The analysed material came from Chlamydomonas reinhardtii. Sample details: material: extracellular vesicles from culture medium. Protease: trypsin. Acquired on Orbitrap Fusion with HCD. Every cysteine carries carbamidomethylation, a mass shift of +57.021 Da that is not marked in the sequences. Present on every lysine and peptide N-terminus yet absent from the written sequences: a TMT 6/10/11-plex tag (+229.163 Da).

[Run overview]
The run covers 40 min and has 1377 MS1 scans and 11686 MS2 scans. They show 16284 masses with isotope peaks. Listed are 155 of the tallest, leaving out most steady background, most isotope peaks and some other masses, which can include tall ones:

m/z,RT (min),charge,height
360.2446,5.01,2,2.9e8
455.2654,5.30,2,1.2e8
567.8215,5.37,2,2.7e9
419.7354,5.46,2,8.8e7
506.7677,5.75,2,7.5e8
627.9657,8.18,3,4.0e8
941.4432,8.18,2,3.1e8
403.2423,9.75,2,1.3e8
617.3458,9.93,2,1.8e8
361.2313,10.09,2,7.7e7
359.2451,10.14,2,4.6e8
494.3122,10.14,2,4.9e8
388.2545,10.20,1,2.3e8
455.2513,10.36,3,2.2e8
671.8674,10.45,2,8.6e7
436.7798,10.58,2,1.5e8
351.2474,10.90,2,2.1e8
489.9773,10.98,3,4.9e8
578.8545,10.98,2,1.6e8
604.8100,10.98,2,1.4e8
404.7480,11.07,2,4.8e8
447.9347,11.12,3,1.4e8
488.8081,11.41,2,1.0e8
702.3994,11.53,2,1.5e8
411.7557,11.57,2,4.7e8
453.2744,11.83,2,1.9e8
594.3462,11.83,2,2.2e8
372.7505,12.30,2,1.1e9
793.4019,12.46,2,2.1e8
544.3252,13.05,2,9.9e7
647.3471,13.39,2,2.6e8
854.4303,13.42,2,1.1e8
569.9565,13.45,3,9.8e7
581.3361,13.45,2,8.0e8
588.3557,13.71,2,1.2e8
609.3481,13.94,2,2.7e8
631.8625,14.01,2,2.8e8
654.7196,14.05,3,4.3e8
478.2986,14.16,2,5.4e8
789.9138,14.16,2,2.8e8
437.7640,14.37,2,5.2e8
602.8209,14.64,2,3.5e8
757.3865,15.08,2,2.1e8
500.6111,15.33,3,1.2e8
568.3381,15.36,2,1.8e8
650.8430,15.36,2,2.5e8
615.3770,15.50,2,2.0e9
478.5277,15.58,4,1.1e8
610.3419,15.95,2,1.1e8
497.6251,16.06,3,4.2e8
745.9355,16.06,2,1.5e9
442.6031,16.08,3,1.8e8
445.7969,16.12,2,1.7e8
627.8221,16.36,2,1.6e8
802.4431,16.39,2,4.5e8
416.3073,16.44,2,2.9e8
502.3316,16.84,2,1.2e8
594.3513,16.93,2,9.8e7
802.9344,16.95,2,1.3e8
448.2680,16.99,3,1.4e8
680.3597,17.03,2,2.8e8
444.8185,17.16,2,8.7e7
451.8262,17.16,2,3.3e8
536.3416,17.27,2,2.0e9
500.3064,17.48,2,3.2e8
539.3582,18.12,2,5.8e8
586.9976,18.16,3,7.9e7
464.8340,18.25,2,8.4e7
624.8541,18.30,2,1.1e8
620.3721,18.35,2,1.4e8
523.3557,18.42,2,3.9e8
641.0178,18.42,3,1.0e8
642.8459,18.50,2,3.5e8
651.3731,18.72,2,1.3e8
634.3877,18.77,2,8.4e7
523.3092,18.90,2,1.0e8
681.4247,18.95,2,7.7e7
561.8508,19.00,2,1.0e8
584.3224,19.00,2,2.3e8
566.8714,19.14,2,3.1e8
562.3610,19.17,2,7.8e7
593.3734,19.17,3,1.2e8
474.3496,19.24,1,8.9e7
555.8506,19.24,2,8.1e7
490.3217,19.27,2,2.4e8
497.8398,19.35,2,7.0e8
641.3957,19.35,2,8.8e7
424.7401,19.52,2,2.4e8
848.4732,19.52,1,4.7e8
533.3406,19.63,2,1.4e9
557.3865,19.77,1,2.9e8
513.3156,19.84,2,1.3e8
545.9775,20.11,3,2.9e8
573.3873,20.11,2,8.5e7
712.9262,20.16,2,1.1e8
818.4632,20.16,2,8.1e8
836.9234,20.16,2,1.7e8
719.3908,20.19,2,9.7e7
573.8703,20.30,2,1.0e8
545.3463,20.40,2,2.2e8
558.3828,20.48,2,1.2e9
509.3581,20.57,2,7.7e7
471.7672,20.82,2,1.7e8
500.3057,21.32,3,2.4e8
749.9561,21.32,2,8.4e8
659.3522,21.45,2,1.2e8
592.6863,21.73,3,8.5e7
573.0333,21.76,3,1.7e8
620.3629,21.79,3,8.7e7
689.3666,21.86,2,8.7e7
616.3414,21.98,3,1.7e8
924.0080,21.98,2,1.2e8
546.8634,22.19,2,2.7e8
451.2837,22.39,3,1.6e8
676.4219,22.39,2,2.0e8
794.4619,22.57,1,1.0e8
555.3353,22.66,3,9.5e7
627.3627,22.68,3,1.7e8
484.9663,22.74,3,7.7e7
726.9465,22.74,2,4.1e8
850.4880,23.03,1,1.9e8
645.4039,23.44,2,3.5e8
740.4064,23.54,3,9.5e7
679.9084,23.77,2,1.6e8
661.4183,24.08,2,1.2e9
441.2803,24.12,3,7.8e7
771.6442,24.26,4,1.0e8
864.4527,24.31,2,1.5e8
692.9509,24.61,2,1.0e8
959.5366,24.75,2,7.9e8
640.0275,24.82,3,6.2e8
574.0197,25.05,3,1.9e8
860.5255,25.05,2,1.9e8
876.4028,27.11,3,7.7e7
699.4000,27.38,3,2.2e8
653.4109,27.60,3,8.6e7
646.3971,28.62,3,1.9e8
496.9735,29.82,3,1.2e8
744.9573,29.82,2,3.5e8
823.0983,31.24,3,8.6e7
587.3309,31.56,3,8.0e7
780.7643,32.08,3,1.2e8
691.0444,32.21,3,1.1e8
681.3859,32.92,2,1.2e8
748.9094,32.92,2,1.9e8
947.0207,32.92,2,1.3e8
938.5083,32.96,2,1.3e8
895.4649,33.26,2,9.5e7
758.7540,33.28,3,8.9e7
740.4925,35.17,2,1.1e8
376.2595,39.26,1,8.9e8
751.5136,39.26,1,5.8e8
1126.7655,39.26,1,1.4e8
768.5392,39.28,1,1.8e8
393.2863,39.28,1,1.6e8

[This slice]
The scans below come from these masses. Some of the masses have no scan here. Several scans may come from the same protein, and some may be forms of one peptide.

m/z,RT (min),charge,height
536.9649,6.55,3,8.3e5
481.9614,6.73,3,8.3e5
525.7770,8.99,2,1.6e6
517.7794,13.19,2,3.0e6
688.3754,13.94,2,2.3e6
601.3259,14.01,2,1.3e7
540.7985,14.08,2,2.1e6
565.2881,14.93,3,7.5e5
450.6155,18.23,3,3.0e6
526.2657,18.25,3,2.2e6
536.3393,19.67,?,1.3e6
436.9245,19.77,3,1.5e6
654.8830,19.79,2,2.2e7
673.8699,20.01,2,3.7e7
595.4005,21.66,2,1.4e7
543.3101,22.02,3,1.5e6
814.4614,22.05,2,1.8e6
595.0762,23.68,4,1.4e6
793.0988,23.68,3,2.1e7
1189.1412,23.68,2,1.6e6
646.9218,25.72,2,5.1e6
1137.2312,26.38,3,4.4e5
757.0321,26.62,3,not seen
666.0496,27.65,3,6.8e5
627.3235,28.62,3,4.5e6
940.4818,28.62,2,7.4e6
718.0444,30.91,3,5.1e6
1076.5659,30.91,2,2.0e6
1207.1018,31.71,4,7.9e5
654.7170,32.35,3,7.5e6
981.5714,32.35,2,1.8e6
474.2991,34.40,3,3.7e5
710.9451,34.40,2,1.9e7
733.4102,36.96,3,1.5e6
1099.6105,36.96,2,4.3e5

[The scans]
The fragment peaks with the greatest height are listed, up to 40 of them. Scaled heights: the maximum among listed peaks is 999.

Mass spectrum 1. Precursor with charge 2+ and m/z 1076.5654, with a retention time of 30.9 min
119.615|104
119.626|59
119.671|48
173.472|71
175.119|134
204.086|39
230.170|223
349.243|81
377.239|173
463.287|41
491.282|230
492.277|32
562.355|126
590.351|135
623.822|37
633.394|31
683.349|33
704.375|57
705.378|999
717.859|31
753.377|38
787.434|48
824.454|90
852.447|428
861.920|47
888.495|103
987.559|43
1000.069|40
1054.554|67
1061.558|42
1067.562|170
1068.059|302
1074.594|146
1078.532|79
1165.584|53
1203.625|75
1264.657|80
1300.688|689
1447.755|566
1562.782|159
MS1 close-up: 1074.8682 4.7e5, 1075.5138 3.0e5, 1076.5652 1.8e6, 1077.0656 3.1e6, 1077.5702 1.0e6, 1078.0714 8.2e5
Identified fragments: b4 705.38; y13 1300.69; y14 1447.76; b5 852.45; p-NH3++ 1068.06; b2 491.28; whole tag 230.17; b1 377.24; p-H2O++ 1067.56; y15 1562.78; y11 1074.59; b3 590.35; y1 175.12; a3 562.36; y9 888.50; a5 824.45; a1 349.24; b7 1078.53; y12 1203.63; b8 1165.58; y10 987.56; a2 463.29
Putative peptide: FNVDFPESVTSAQAAAIR 0.99

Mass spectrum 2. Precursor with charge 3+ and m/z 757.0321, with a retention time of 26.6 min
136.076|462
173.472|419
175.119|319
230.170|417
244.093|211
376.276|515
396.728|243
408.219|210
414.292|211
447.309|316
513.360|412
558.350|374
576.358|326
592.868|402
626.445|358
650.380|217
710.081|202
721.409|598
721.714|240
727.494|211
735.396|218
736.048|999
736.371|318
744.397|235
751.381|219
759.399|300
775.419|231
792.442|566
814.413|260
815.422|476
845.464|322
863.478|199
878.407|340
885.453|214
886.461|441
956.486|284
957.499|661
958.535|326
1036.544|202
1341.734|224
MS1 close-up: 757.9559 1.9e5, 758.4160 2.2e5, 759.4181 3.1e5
Identified fragments: b7 957.50; b5 815.42; immonium Y 136.08; b6 886.46; whole tag 230.17; y8 878.41; y1 175.12; b4 744.40; internal AGD 244.09
Putative peptide: WQEAAAAYEAAGDM[+15.9949]DAVVR 0.90

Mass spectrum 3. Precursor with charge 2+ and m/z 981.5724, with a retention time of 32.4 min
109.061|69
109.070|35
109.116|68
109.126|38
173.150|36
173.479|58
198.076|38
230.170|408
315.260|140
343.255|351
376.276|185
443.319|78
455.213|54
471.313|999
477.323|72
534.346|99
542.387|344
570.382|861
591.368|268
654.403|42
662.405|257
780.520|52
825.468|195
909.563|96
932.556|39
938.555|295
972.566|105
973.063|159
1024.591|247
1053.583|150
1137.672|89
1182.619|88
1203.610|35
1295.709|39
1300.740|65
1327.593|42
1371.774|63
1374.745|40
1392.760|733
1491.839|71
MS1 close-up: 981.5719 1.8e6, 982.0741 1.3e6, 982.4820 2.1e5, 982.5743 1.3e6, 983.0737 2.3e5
Identified fragments: b2 471.31; b3 570.38; y11 1392.76; whole tag 230.17; b1 343.26; a3 542.39; y7 938.56; y4 591.37; y5 662.41; b7 1024.59; y6 825.47; y1 376.28; p-NH3++ 973.06; y8 1053.58; a1 315.26; p-H2O++ 972.57; y3 534.35; b6 909.56; b8 1137.67; y9 1182.62; a2 443.32; y2 477.32; y12 1491.84; b9 1300.74; b10 1371.77; internal PLED 455.21; b5 780.52; y11-H2O 1374.75; y10 1295.71
Putative peptide: LQVPLEDLYAGGTK 0.99

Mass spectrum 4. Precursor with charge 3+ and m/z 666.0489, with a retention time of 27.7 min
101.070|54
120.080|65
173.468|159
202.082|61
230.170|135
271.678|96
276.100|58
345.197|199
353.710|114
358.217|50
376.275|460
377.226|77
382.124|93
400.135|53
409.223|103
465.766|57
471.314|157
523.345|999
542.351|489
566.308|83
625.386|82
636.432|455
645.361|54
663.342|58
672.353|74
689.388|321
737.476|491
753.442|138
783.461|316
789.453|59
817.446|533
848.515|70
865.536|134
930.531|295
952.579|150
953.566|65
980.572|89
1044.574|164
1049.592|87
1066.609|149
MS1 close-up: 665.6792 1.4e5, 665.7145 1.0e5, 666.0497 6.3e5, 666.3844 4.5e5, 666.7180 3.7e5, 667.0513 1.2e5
Identified fragments: y2 523.35; b5 817.45; y4 737.48; b3 542.35; y1 376.28; y3 636.43; b4 689.39; b6 930.53; b7 1044.57; b2 471.31; y7 1066.61; whole tag 230.17; y5 865.54; b7-CH4SO 980.57; y7-NH3 1049.59; b4-CH4SO 625.39; y5-NH3 848.52; immonium F 120.08; internal NS 202.08; a5 789.45; internal M[+15.9949]Q 276.10; immonium Q 101.07
Putative peptide: QLAM[+15.9949]QLNSQTLFK 0.99

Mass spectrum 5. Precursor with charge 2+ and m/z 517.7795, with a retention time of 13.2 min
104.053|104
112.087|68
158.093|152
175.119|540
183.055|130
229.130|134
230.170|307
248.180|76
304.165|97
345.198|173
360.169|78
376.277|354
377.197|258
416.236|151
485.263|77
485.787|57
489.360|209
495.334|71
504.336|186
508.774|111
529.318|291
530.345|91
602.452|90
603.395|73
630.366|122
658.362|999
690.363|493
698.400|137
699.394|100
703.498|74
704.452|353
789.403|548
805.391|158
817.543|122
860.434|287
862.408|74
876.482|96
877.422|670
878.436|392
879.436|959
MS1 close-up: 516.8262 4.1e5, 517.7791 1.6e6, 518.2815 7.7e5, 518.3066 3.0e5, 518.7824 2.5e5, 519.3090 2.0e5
Identified fragments: b4 658.36; b5 789.40; y1 175.12; y6 690.36; whole tag 230.17; b3 529.32; b6 860.43; y3 377.20; b1 345.20; y1-NH3 158.09; b2 416.24; y2-NH3 229.13; a4 630.37; p-H2O++ 508.77; immonium M 104.05; y3-NH3 360.17; immonium R-NH3 112.09
Putative peptide: DALEMAR 0.99

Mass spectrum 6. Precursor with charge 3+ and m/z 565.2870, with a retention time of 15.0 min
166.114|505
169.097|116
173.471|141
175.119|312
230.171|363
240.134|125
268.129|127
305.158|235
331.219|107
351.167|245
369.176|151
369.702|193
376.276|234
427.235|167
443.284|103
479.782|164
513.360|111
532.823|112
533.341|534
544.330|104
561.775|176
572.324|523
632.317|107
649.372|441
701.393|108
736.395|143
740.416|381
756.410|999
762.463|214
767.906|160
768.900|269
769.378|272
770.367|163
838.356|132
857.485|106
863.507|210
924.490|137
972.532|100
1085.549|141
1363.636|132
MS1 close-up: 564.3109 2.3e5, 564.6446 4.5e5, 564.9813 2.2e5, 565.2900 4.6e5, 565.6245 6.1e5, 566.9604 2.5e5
Identified fragments: b3 572.32; y2++ 166.11; b5 740.42; whole tag 230.17; y1 175.12; y4++ 305.16; y9++ 561.78; b8 1085.55; b10 1363.64; y6-NH3 838.36; y2 331.22; a3 544.33; b2 443.28
Putative peptide: VNEPAVMDYDRR 0.90

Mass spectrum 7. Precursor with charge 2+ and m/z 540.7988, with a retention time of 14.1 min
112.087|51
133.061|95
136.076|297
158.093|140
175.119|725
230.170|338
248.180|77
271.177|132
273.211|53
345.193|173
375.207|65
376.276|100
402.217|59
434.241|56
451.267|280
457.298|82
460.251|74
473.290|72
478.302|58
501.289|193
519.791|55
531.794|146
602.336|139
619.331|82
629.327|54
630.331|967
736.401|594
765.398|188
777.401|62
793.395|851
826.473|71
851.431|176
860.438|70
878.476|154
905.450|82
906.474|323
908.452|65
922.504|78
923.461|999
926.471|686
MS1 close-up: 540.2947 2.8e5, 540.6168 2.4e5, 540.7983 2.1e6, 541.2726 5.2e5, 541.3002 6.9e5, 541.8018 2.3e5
Identified fragments: b4 630.33; b5 793.40; y1 175.12; y6 736.40; whole tag 230.17; b6 906.47; immonium Y 136.08; y3 451.27; b3 501.29; a5 765.40; p-H2O++ 531.79; y1-NH3 158.09; a4 602.34; y2-NH3 271.18; a3 473.29; b2 402.22; y3-NH3 434.24; immonium R-NH3 112.09
Putative peptide: DGVEYLR 0.99

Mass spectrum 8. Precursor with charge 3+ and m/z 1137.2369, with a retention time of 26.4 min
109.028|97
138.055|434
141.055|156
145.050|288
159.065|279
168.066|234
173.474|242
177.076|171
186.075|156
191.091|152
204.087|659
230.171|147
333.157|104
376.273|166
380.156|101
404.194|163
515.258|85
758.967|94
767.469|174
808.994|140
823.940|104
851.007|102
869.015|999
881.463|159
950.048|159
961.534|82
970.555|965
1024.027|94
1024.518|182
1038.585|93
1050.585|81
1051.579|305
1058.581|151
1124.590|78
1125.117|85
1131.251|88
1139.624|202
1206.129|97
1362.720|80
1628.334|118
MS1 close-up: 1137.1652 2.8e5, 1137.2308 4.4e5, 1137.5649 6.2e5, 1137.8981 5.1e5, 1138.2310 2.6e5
Identified fragments: b13++ 881.46; whole tag 230.17; b12++ 823.94; b16++ 1024.03; p-NH3+++ 1131.25; y5 515.26; y13 1362.72
Putative peptide: VGSDGSAELKEDDGIDYAATTVQLPGGER via the M+1 peak 0.55 / none of these 0.45

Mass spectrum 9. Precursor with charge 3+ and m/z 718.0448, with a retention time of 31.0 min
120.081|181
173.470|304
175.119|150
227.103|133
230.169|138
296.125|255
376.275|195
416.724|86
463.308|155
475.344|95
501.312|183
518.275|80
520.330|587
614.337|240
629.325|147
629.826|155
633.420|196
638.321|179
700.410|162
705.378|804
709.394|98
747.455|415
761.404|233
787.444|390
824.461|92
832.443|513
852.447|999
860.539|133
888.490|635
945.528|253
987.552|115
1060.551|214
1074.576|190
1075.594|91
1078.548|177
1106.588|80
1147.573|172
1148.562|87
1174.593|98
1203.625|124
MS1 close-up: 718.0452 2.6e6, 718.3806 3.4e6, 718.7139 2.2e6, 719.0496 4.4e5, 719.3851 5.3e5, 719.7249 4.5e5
The same neutral mass as scan 1, in a different charge state and at about the same time. The peaks in common include that scan's b4, b5, b7, y1, y9, y10, y11 and y12.
Identified fragments: b5 852.45; b4 705.38; y9 888.49; y8 787.44; y11 1074.58; y5 501.31; immonium F 120.08; b7 1078.55; b8-H2O 1147.57; y7 700.41; y1 175.12; whole tag 230.17; internal PE 227.10; y12 1203.63; y10 987.55
Putative peptide: FNVDFPESVTSAQAAAIR 0.99

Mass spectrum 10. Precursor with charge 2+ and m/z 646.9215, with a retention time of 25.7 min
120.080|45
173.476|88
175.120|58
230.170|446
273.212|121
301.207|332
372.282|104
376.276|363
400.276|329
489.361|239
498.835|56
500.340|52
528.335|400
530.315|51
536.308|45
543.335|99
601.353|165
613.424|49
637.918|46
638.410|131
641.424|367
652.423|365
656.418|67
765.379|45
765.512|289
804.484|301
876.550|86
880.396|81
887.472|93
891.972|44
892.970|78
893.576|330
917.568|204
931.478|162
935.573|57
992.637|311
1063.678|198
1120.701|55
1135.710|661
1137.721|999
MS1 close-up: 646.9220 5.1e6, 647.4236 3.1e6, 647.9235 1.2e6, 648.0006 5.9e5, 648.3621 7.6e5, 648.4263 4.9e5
Identified fragments: whole tag 230.17; b3 528.34; b4 641.42; y3 652.42; y1 376.28; b1 301.21; y5 893.58; b2 400.28; y6 992.64; b5 804.48; y4 765.51; y2 489.36; b6 917.57; p-NH3++ 638.41; a1 273.21; a2 372.28; a3 500.34; a4 613.42; p-H2O++ 637.92
Putative peptide: AVQLYLK 0.99

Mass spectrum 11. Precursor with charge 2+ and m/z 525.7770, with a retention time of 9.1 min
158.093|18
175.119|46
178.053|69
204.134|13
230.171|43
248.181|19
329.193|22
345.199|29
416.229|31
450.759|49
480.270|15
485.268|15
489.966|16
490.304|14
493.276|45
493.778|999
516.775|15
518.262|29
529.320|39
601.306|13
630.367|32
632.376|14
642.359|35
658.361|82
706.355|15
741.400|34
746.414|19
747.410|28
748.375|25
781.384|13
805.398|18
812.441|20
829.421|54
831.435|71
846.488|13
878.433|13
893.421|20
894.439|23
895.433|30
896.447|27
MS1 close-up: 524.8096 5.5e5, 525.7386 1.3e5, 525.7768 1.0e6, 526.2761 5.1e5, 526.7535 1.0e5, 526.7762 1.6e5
Relative to scan 5, the neutral mass is about 16.00 Da heavier. Recurring here: scan 5's b1, b3, b4 and y1. Shifted by that mass: scan 5's b5 to 805.40, y6 to 706.36.
Identified fragments: p-CH4SO++ 493.78; b4 658.36; y1 175.12; whole tag 230.17; b3 529.32; y6-CH4SO 642.36; b5-CH4SO 741.40; a4 630.37; b1 345.20; y3-CH4SO 329.19; b5 805.40; y1-NH3 158.09; y6 706.36; p-H2O++ 516.78
Putative peptide: DALEM[+15.9949]AR 0.90

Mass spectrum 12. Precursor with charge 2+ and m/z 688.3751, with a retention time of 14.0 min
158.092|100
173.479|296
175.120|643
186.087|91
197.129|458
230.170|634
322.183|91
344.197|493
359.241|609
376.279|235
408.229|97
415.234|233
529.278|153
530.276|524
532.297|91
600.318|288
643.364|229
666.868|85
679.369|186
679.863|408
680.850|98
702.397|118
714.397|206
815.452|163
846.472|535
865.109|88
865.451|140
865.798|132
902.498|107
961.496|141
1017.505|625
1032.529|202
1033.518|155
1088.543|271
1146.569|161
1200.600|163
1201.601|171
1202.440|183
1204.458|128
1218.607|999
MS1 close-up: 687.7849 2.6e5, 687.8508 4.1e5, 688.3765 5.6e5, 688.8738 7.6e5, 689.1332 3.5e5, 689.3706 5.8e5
Identified fragments: y1 175.12; whole tag 230.17; b8 1017.51; y3 359.24; y8 846.47; b3 530.28; p-NH3++ 679.86; b9 1088.54; b4 643.36; b5 714.40; y10 1032.53; p-H2O++ 679.37; b6 815.45; y9 961.50; y1-NH3 158.09
Putative peptide: NADLATSDALR 0.99

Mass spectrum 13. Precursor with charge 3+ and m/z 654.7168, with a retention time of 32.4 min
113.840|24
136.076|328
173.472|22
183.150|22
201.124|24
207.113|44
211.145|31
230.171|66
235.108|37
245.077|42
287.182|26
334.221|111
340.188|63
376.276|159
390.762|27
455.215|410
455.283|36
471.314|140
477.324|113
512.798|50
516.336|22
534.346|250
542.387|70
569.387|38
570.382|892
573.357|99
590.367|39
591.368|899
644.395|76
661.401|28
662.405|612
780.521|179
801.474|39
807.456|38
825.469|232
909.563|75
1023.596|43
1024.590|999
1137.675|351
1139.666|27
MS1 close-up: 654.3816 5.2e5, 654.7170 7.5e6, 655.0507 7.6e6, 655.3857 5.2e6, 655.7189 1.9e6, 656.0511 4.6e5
Same neutral mass as scan 3, at another charge and at about the same time. The peaks in common include scan 3's b7, b8, y1, y2, y3, y4, y5 and y6.
Identified fragments: b7 1024.59; y4 591.37; b3 570.38; y5 662.41; internal PLED 455.22; b8 1137.68; immonium Y 136.08; y3 534.35; y6 825.47; b5 780.52; y1 376.28; b2 471.31; y2 477.32; y4-H2O 573.36; y5-H2O 644.40; b6 909.56; a3 542.39; whole tag 230.17; internal PLE 340.19; internal YA-CO 207.11; internal ED 245.08; y6-H2O 807.46; internal YA 235.11; internal PL 211.15; y4-H2O++ 287.18; internal PL-CO 183.15; y3-H2O 516.34
Putative peptide: LQVPLEDLYAGGTK 0.99

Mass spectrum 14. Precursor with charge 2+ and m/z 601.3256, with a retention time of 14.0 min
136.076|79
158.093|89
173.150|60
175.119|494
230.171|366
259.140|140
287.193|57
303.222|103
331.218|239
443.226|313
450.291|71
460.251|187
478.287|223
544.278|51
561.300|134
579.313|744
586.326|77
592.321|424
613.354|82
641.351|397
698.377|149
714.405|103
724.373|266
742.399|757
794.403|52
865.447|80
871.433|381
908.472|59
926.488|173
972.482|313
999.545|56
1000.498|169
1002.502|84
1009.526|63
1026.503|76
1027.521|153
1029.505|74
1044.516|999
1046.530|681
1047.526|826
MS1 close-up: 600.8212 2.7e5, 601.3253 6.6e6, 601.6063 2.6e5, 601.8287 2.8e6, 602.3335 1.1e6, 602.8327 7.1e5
Identified fragments: b4 742.40; y1 175.12; p-H2O++ 592.32; b3 641.35; y7 871.43; whole tag 230.17; y4-NH3 443.23; b1 331.22; b2 478.29; y4 460.25; b6 926.49; y2-NH3 259.14; y5 561.30; a1 303.22; a4 714.41; y1-NH3 158.09; a3 613.35; immonium Y 136.08; a2 450.29; b7-H2O 1009.53; b6-H2O 908.47; y5-NH3 544.28
Putative peptide: TFYTPSTR 0.99

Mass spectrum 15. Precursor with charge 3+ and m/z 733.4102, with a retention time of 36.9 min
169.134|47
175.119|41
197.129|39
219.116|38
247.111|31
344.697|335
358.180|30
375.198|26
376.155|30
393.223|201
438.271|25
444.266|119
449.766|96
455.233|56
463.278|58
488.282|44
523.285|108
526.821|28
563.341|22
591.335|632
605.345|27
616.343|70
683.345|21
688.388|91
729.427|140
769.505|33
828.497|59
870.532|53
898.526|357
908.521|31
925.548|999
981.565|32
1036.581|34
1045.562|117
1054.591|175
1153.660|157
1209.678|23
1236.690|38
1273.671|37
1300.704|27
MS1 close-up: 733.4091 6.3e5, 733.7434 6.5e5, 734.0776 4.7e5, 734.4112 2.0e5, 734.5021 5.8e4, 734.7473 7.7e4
Identified fragments: y8 925.55; b3 591.34; b6 898.53; y9 1054.59; y10 1153.66; y6 729.43; b2 444.27; b7 1045.56; b4 688.39; y5 616.34; y7 828.50; y8++ 463.28; internal PPLM[+15.9949] 455.23; a6 870.53; internal PV-CO 169.13; y4 488.28; y1 175.12; internal PV 197.13; internal M[+15.9949]V-CO 219.12; y11-CH4SO 1236.69; b9 1273.67; y9-H2O 1036.58; b7-CH4SO 981.57; internal M[+15.9949]V 247.11; y8-NH3 908.52; internal PLM[+15.9949] 358.18; internal M[+15.9949]VE 376.16; y11 1300.70; y3 375.20; internal PVLQ 438.27; b9-CH4SO 1209.68; a3 563.34; internal PPLM[+15.9949]VE 683.35
Putative peptide: VDFPPLM[+15.9949]VEPVLQLAER 0.99

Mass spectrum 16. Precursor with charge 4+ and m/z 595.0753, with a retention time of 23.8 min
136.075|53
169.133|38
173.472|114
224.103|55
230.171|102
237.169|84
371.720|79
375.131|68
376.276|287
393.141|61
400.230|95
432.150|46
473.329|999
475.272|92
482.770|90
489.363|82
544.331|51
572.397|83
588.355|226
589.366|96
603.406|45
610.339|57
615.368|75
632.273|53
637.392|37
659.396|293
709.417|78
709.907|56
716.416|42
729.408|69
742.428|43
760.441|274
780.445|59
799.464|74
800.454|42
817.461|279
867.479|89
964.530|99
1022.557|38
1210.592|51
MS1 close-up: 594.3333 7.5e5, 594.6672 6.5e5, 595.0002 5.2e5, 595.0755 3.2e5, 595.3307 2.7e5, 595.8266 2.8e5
Identified fragments: y1 376.28; whole tag 230.17; y7++ 475.27; y2 489.36; b5 615.37; b6 729.41; b4 544.33; y3 603.41
Putative peptide: GSGIANTCPVLESGTTNLK 0.90

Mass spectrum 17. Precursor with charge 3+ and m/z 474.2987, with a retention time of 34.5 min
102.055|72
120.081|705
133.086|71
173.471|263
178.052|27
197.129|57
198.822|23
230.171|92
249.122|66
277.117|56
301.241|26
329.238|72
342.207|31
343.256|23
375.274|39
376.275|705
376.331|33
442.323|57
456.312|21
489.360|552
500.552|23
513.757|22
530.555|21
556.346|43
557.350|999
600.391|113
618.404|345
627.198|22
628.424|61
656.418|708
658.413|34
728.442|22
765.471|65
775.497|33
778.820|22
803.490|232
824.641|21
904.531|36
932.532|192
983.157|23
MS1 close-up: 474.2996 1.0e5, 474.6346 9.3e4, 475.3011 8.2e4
Identified fragments: b3 557.35; b4 656.42; immonium F 120.08; y1 376.28; y2 489.36; y3 618.40; b5 803.49; b6 932.53; y3-H2O 600.39; whole tag 230.17; b1 329.24; immonium E 102.06; internal FE-CO 249.12; y4 765.47; a4 628.42; b2 442.32; internal FE 277.12; a6 904.53; a5 775.50; a1 301.24
Putative peptide: VLDVFEIK 0.99

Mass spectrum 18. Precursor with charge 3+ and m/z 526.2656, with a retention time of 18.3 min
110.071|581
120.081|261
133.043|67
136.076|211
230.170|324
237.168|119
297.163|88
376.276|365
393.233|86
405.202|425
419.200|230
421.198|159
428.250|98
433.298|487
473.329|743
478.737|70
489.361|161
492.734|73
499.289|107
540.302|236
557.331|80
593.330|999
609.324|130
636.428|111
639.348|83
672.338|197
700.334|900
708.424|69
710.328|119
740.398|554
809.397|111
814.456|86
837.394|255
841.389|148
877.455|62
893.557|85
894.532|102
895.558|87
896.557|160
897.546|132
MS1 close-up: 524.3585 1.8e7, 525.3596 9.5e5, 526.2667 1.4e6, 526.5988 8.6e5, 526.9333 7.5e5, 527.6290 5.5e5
Identified fragments: y3 593.33; b3 700.33; immonium H 110.07; y4 740.40; y2 433.30; y1 376.28; whole tag 230.17; immonium F 120.08; b4 837.39; b2 540.30; b4++ 419.20; immonium Y 136.08; a3 672.34; a4 809.40; b1 393.23; b5++ 492.73; immonium C(cam) 133.04; y5 877.46
Putative peptide: YFCHFCGK 0.99

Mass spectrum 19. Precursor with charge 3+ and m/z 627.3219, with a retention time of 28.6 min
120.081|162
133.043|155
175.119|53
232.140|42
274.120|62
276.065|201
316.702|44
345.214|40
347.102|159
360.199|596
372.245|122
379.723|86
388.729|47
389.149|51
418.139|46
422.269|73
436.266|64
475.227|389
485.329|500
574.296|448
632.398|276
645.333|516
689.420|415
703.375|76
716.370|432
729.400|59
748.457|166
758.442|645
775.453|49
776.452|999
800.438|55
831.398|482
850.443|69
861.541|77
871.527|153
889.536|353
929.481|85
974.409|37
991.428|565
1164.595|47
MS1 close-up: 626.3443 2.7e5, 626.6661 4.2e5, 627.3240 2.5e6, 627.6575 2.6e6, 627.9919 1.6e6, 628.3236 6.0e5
Identified fragments: b6 776.45; b6-H2O 758.44; y4 360.20; y10 991.43; y7 645.33; b3 485.33; y9 831.40; y6 574.30; y8 716.37; b5 689.42; y5 475.23; b7 889.54; b4 632.40; internal CD 276.07; a6 748.46; immonium F 120.08; internal CDA 347.10; immonium C(cam) 133.04; b7-H2O 871.53; b2 372.25; a7 861.54; internal IC 274.12; y1 175.12; internal ICD 389.15; b9 1164.60; internal CDAA 418.14; y2 232.14; y10-NH3 974.41
Putative peptide: AALFGSICDAAVDGAGR 0.99

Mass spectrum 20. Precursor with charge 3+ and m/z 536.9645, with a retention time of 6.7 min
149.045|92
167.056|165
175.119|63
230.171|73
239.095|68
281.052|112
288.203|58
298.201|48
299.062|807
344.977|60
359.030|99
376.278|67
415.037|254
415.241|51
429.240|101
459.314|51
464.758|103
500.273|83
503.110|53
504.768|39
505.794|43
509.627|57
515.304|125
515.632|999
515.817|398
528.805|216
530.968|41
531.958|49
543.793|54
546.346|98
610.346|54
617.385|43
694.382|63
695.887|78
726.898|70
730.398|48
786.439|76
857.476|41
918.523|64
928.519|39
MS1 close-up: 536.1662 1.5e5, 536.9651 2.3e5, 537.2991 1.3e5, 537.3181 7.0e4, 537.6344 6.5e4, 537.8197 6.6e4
Identified fragments: p-CH4SO+++ 515.63; b7++ 464.76; b6++ 429.24; y3-CH4SO 546.35; b8++ 500.27; whole tag 230.17; y1 376.28; y3 610.35; b9++ 543.79; y2-CH4SO 459.31; y4-CH4SO 617.39; b6 857.48; p-H2O+++ 530.97
Putative peptide: RPSSAEAASM[+15.9949]K 0.90

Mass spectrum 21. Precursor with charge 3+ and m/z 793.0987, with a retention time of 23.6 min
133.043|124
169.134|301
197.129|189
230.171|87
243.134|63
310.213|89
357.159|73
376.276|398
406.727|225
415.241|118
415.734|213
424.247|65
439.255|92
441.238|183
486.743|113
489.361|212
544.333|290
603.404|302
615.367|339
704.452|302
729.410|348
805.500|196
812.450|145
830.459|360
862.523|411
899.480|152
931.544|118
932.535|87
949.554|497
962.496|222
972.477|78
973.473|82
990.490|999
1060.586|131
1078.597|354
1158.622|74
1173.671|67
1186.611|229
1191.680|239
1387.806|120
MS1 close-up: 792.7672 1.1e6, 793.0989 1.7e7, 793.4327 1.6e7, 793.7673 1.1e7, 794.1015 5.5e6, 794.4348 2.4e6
The same neutral mass as scan 16, at another charge and at about the same time. The peaks in common include scan 16's b4, b5, b6, y1, y2 and y3.
Identified fragments: b8 990.49; y7 949.55; y6 862.52; y1 376.28; b7 830.46; y8 1078.60; b6 729.41; b5 615.37; y4 704.45; y3 603.40; internal PV-CO 169.13; b4 544.33; y9 1191.68; b10 1186.61; a8 962.50; y2 489.36; y5 805.50; internal PV 197.13; b7-H2O 812.45; y8-H2O 1060.59; immonium C(cam) 133.04; y11 1387.81; y7-H2O 931.54; internal PVLE 439.26; internal PVL 310.21; whole tag 230.17; y7-NH3 932.54; b8-H2O M+1 973.47; b8-H2O 972.48; a10 1158.62; internal CPV 357.16; y9-H2O 1173.67; internal LE 243.13
Putative peptide: GSGIANTCPVLESGTTNLK 0.99

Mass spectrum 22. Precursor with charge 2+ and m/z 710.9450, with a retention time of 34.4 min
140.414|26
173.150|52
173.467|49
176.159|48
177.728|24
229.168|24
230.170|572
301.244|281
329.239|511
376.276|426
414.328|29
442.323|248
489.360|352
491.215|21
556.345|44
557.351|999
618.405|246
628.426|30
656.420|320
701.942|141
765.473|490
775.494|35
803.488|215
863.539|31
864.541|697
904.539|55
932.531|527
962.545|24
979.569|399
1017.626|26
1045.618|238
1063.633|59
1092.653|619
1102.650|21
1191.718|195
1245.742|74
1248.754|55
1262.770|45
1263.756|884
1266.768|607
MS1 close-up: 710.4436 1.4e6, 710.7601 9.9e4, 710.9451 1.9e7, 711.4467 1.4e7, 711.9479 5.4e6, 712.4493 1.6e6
The same neutral mass as scan 17, at another charge and at about the same time. Recurring here: scan 17's b3, b4, b5, b6, y1, y2, y3 and y4.
Identified fragments: b3 557.35; y5 864.54; y7 1092.65; whole tag 230.17; b6 932.53; b1 329.24; y4 765.47; y1 376.28; y6 979.57; y2 489.36; b4 656.42; a1 301.24; b2 442.32; y3 618.41; b7 1045.62; b5 803.49; p-H2O++ 701.94; a6 904.54; a5 775.49; a4 628.43; a2 414.33; a7 1017.63; y6-NH3 962.55; internal DVFE 491.22
Putative peptide: VLDVFEIK 0.99

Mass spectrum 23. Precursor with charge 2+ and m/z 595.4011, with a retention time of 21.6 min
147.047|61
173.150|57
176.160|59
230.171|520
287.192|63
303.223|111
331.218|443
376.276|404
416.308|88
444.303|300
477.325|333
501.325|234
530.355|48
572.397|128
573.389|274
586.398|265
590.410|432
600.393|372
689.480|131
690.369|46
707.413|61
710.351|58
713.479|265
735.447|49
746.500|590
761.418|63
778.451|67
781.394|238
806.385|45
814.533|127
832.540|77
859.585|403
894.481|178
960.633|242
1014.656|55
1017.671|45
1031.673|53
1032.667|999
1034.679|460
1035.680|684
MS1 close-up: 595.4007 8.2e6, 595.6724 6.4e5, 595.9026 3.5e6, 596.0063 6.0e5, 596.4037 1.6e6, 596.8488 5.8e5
Identified fragments: y5 746.50; whole tag 230.17; b1 331.22; y3 590.41; y1 376.28; y6 859.59; b4 600.39; y2 477.33; b2 444.30; b5 713.48; p-H2O++ 586.40; b3 501.33; y4 689.48; y3-H2O 572.40; b6 814.53; a1 303.22; a2 416.31
Putative peptide: TIGVLTK 0.99

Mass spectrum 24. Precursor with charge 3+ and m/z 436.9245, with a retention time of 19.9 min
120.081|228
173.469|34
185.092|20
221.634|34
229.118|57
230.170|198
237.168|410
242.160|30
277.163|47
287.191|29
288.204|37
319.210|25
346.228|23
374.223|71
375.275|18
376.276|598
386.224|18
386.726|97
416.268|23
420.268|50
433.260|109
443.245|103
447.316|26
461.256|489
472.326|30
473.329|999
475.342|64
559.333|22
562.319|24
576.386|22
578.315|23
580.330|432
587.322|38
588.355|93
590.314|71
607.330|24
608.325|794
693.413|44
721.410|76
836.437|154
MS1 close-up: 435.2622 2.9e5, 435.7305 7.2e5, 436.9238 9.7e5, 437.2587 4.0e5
Identified fragments: y2 473.33; b4 608.33; y1 376.28; b3 461.26; a4 580.33; y2++ 237.17; immonium F 120.08; whole tag 230.17; b6 836.44; a3 433.26; b3-H2O 443.25; y3 588.36; b5 721.41; b4-H2O 590.31; b2 374.22; internal LD 229.12; a5 693.41; b1 287.19; a2 346.23
Putative peptide: GSSFLDPK 0.99

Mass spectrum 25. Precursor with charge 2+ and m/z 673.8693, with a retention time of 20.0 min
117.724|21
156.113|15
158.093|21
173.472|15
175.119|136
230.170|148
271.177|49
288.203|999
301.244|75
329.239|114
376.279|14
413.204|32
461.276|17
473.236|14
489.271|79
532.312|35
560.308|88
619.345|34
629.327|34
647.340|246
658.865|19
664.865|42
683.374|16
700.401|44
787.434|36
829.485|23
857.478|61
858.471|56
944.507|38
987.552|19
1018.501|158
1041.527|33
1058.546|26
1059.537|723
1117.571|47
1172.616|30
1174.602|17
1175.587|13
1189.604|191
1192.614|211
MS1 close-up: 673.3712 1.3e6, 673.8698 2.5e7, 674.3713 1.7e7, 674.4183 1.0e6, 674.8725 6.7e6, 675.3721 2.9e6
Identified fragments: y2 288.20; b8 1059.54; b4 647.34; y9 1018.50; whole tag 230.17; y1 175.12; b1 329.24; b3 560.31; b2 489.27; a1 301.24; b6 857.48; y8 858.47; y2-NH3 271.18; y6 700.40; p-H2O++ 664.87; b7 944.51; y7 787.43; a3 532.31; a4 619.35; b4-H2O 629.33; b8-H2O 1041.53; internal PLSD 413.20; b9 1172.62; a6 829.49; y1-NH3 158.09; a2 461.28; y6-NH3 683.37; y4-NH3 473.24
Putative peptide: VCASPLSDIR 0.99

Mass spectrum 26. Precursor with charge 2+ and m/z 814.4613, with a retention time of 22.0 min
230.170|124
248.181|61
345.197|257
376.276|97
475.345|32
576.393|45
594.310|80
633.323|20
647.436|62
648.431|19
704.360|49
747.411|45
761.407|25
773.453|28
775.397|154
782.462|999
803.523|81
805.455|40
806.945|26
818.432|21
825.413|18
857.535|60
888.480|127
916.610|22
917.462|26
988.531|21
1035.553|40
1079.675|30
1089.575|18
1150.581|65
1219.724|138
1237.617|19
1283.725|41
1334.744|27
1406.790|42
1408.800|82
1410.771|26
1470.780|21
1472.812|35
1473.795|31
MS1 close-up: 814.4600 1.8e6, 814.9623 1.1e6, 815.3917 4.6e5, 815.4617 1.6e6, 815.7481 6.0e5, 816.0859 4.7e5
Identified fragments: p-CH4SO++ 782.46; b1 345.20; y10-CH4SO 1219.72; whole tag 230.17; y1 376.28; y6 803.52; y4 647.44; y3 576.39; y10 1283.73; p-H2O++ 805.46; y2 475.35; y8 1079.68; b5-CH4SO 761.41; y7 916.61; b8-CH4SO 988.53; b6-CH4SO 818.43; b9-CH4SO 1089.58; b5 825.41
Putative peptide: N[+0.9840]GM[+15.9949]YLGVATVK 0.99

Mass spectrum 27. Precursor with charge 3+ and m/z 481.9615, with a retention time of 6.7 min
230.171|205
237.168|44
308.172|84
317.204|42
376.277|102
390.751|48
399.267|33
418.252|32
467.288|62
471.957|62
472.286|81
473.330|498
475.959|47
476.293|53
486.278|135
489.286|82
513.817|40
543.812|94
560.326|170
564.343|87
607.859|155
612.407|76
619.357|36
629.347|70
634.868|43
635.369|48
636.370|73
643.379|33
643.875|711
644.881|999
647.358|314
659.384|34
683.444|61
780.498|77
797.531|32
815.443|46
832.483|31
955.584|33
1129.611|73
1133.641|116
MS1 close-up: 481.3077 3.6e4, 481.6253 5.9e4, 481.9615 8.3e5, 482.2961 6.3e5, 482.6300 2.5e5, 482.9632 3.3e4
Identified fragments: y2 473.33; b5 647.36; whole tag 230.17; b4 560.33; b8++ 486.28; y1 376.28; y9++ 564.34; b3 489.29; y5-NH3 780.50; y3-NH3 612.41; b5-H2O 629.35; y4-NH3 683.44; p-H2O+++ M+1 476.29; y5-NH3++ 390.75; p-H2O+++ 475.96; b7 815.44; y2++ 237.17; b1 317.20; y8++ 513.82; y7 955.58; y5++ 399.27; y5 797.53; b2 418.25
Putative peptide: STAASPARPK 0.99

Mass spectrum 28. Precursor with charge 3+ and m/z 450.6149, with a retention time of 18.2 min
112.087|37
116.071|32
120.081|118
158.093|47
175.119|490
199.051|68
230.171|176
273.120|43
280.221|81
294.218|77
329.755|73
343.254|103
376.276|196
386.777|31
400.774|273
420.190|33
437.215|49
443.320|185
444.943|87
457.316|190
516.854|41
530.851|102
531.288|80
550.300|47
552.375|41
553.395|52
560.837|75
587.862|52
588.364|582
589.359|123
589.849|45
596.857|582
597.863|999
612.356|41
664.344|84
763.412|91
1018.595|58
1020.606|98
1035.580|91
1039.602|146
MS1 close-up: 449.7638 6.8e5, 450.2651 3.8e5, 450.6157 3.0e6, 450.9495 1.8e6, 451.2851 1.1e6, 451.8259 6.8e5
Identified fragments: b6++ 588.36; y1 175.12; b3++ 400.77; b4++ 457.32; whole tag 230.17; immonium F 120.08; b5++ 530.85; y6 763.41; p-NH3+++ 444.94; y5 664.34; b1++ 294.22; y3 437.22; y1-NH3 158.09; y4 550.30; y2-NH3 273.12; immonium R-NH3 112.09; y3-NH3 420.19
Putative peptide: KVNIFDR 0.99

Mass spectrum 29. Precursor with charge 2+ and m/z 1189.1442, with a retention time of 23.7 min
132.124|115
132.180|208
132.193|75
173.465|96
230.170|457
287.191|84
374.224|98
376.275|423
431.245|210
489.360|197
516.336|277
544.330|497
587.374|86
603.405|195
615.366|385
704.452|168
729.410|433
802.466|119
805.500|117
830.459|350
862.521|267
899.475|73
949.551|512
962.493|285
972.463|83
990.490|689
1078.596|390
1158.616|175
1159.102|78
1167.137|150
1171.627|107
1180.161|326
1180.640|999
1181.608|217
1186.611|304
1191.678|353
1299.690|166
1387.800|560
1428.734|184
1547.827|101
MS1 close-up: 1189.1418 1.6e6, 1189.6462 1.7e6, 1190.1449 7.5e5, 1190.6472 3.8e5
The same neutral mass as scan 21, at another charge and at about the same time. Shared peaks include scan 21's y3, y4, y5, y6, y7, y8, y9 and y11.
Identified fragments: p-NH3++ 1180.64; b8 990.49; y11 1387.80; y7 949.55; b4 544.33; whole tag 230.17; b6 729.41; y1 376.28; y8 1078.60; b5 615.37; y9 1191.68; b7 830.46; b10 1186.61; a8 962.49; a4 516.34; y6 862.52; b3 431.25; y2 489.36; y3 603.41; b12 1428.73; a10 1158.62; y4 704.45; b11 1299.69; a7 802.47; y5 805.50; y12 1547.83; b2 374.22; a5 587.37; b1 287.19
Putative peptide: GSGIANTCPVLESGTTNLK 0.99

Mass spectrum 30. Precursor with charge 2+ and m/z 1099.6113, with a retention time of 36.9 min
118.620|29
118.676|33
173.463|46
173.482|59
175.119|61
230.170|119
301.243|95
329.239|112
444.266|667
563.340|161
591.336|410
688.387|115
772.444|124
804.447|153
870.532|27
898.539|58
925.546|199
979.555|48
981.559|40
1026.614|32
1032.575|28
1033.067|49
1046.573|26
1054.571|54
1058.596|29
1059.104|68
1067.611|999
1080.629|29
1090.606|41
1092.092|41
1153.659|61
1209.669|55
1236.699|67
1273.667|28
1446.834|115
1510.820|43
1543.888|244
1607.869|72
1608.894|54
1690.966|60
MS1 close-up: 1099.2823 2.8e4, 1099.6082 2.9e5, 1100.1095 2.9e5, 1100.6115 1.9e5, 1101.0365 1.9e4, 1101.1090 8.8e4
Same neutral mass as scan 15, at another charge and at about the same time. The peaks in common include scan 15's b2, b3, b4, b9, y1, y8 and y10.
Identified fragments: p-CH4SO++ 1067.61; b2 444.27; b3 591.34; y14-CH4SO 1543.89; y8 925.55; a3 563.34; y14++ 804.45; y14-CH4SO++ 772.44; whole tag 230.17; b4 688.39; y13-CH4SO 1446.83; b1 329.24; a1 301.24; y14 1607.87; y11-CH4SO 1236.70; y10 1153.66; y1 175.12; b9-CH4SO 1209.67; y13 1510.82; p-H2O++ 1090.61; b7-CH4SO 981.56; b8-CH4SO 1080.63; b9 1273.67
Putative peptide: VDFPPLM[+15.9949]VEPVLQLAER 0.99

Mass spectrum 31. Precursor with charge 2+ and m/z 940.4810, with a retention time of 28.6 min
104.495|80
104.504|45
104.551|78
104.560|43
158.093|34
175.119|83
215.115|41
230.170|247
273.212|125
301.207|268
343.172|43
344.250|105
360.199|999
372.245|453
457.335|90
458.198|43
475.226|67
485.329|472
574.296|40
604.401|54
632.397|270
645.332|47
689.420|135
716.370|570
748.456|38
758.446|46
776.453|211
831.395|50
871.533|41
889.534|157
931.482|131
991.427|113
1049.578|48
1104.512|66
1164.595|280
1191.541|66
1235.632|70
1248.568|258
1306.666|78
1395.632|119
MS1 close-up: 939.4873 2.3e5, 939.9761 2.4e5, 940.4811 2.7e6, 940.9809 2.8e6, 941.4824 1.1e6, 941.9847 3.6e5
The same neutral mass as scan 19, in a different charge state and at about the same time. The peaks in common include scan 19's y1, y4, y5, y6, y7, y8, y9 and y10.
Identified fragments: y4 360.20; y8 716.37; b3 485.33; b2 372.25; b9 1164.60; b4 632.40; b1 301.21; y13 1248.57; whole tag 230.17; b6 776.45; b7 889.53; b5 689.42; p-H2O++ 931.48; a1 273.21; y14 1395.63; y10 991.43; a2 344.25; a3 457.34; y1 175.12; b11 1306.67; b10 1235.63; y5 475.23; y11 1104.51; y12 1191.54; a4 604.40; y9 831.40; y7 645.33; b6-H2O 758.45; y5-NH3 458.20; y4-NH3 343.17; y2-NH3 215.12; y6 574.30; a6 748.46; y1-NH3 158.09
Putative peptide: AALFGSICDAAVDGAGR 0.99

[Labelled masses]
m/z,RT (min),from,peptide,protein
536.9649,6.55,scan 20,RPSSAEAASM[+15.9949]K,BTB domain-containing protein (A0A2K3DX97)
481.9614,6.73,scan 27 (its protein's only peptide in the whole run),STAASPARPK,Guanylate cyclase domain-containing protein (A0A2K3E6N8) (rests on one peptide)
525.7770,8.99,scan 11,DALEM[+15.9949]AR,IFT144
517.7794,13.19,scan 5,DALEMAR,IFT144
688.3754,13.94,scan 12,NADLATSDALR,Dynamin-related GTPase (A0A2K3DS62)
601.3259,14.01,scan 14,TFYTPSTR,Protein kinase domain-containing protein (A0A2K3DWW9)
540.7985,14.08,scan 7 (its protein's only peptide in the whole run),DGVEYLR,Proteasome subunit beta (A8ICB3) (rests on one peptide)
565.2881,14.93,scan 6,VNEPAVMDYDRR,Protein kinase domain-containing protein (A0A2K3DWW9)
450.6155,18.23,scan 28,KVNIFDR,IFT144
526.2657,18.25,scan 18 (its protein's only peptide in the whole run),YFCHFCGK,Uncharacterized protein (A8HY08) (rests on one peptide)
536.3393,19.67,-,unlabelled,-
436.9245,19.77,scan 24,GSSFLDPK,PSBO
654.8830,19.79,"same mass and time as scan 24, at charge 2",GSSFLDPK,PSBO
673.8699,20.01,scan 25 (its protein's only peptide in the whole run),VCASPLSDIR,Uncharacterized protein (A0A2K3DUY5) (rests on one peptide)
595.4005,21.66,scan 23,TIGVLTK,Dynamin-related GTPase (A0A2K3DS62)
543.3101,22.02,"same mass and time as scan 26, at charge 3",N[+0.9840]GM[+15.9949]YLGVATVK,IFT144
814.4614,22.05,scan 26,N[+0.9840]GM[+15.9949]YLGVATVK,IFT144
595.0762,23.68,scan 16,GSGIANTCPVLESGTTNLK,PSBO
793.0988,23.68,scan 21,GSGIANTCPVLESGTTNLK,PSBO
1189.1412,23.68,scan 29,GSGIANTCPVLESGTTNLK,PSBO
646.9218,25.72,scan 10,AVQLYLK,IFT144
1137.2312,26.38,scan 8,VGSDGSAELKEDDGIDYAATTVQLPGGER via the M+1 peak (uncertain),"PSBO, if the peptide is right"
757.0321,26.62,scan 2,WQEAAAAYEAAGDM[+15.9949]DAVVR,IFT144
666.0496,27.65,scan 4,QLAM[+15.9949]QLNSQTLFK,IFT144
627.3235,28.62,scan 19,AALFGSICDAAVDGAGR,BTB domain-containing protein (A0A2K3DX97)
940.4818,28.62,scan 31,AALFGSICDAAVDGAGR,BTB domain-containing protein (A0A2K3DX97)
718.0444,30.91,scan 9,FNVDFPESVTSAQAAAIR,DnaJ-like protein (A0A2K3CNY6)
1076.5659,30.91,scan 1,FNVDFPESVTSAQAAAIR,DnaJ-like protein (A0A2K3CNY6)
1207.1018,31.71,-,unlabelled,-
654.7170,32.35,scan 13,LQVPLEDLYAGGTK,DnaJ-like protein (A0A2K3CNY6)
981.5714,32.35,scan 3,LQVPLEDLYAGGTK,DnaJ-like protein (A0A2K3CNY6)
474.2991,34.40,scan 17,VLDVFEIK,Dynamin-related GTPase (A0A2K3DS62)
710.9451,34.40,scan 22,VLDVFEIK,Dynamin-related GTPase (A0A2K3DS62)
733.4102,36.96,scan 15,VDFPPLM[+15.9949]VEPVLQLAER,BTB domain-containing protein (A0A2K3DX97)
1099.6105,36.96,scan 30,VDFPPLM[+15.9949]VEPVLQLAER,BTB domain-containing protein (A0A2K3DX97)

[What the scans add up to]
- Scans 1, 3, 9 and 13: 2 peptides of DnaJ-like protein (CHLRE_17g701500v5, A0A2K3CNY6). These scans cover residues 149-162 and 363-380 of its 450 residues.
- Scans 2, 4, 5, 10, 11, 26 and 28: 6 peptides of Intraflagellar transport protein 144 (IFT144, A9XPA7). These scans cover residues 36-42, 119-129, 850-862, 929-947, 1056-1062 and 1121-1127 of its 1367 residues.
- Scans 6 and 14: 2 peptides of Protein kinase domain-containing protein (CHLRE_03g168150v5, A0A2K3DWW9). These scans cover residues 53-64 and 249-256 of its 466 residues.
- Scans 12, 17, 22 and 23: 3 peptides of Dynamin-related GTPase (CHLRE_05g245950v5, A0A2K3DS62). These scans cover residues 187-197, 209-215 and 362-369 of its 628 residues.
- Scans 15, 19, 20, 30 and 31: 3 peptides of BTB domain-containing protein (CHLRE_03g174200v5, A0A2K3DX97). These scans cover residues 246-262, 354-364 and 451-467 of its 801 residues.
- Scans 16, 21, 24 and 29: 2 peptides of Oxygen-evolving enhancer protein 1, chloroplastic (PSBO, P12853). These scans cover residues 67-85 and 199-206 of its 291 residues. Scan 8 may belong here too.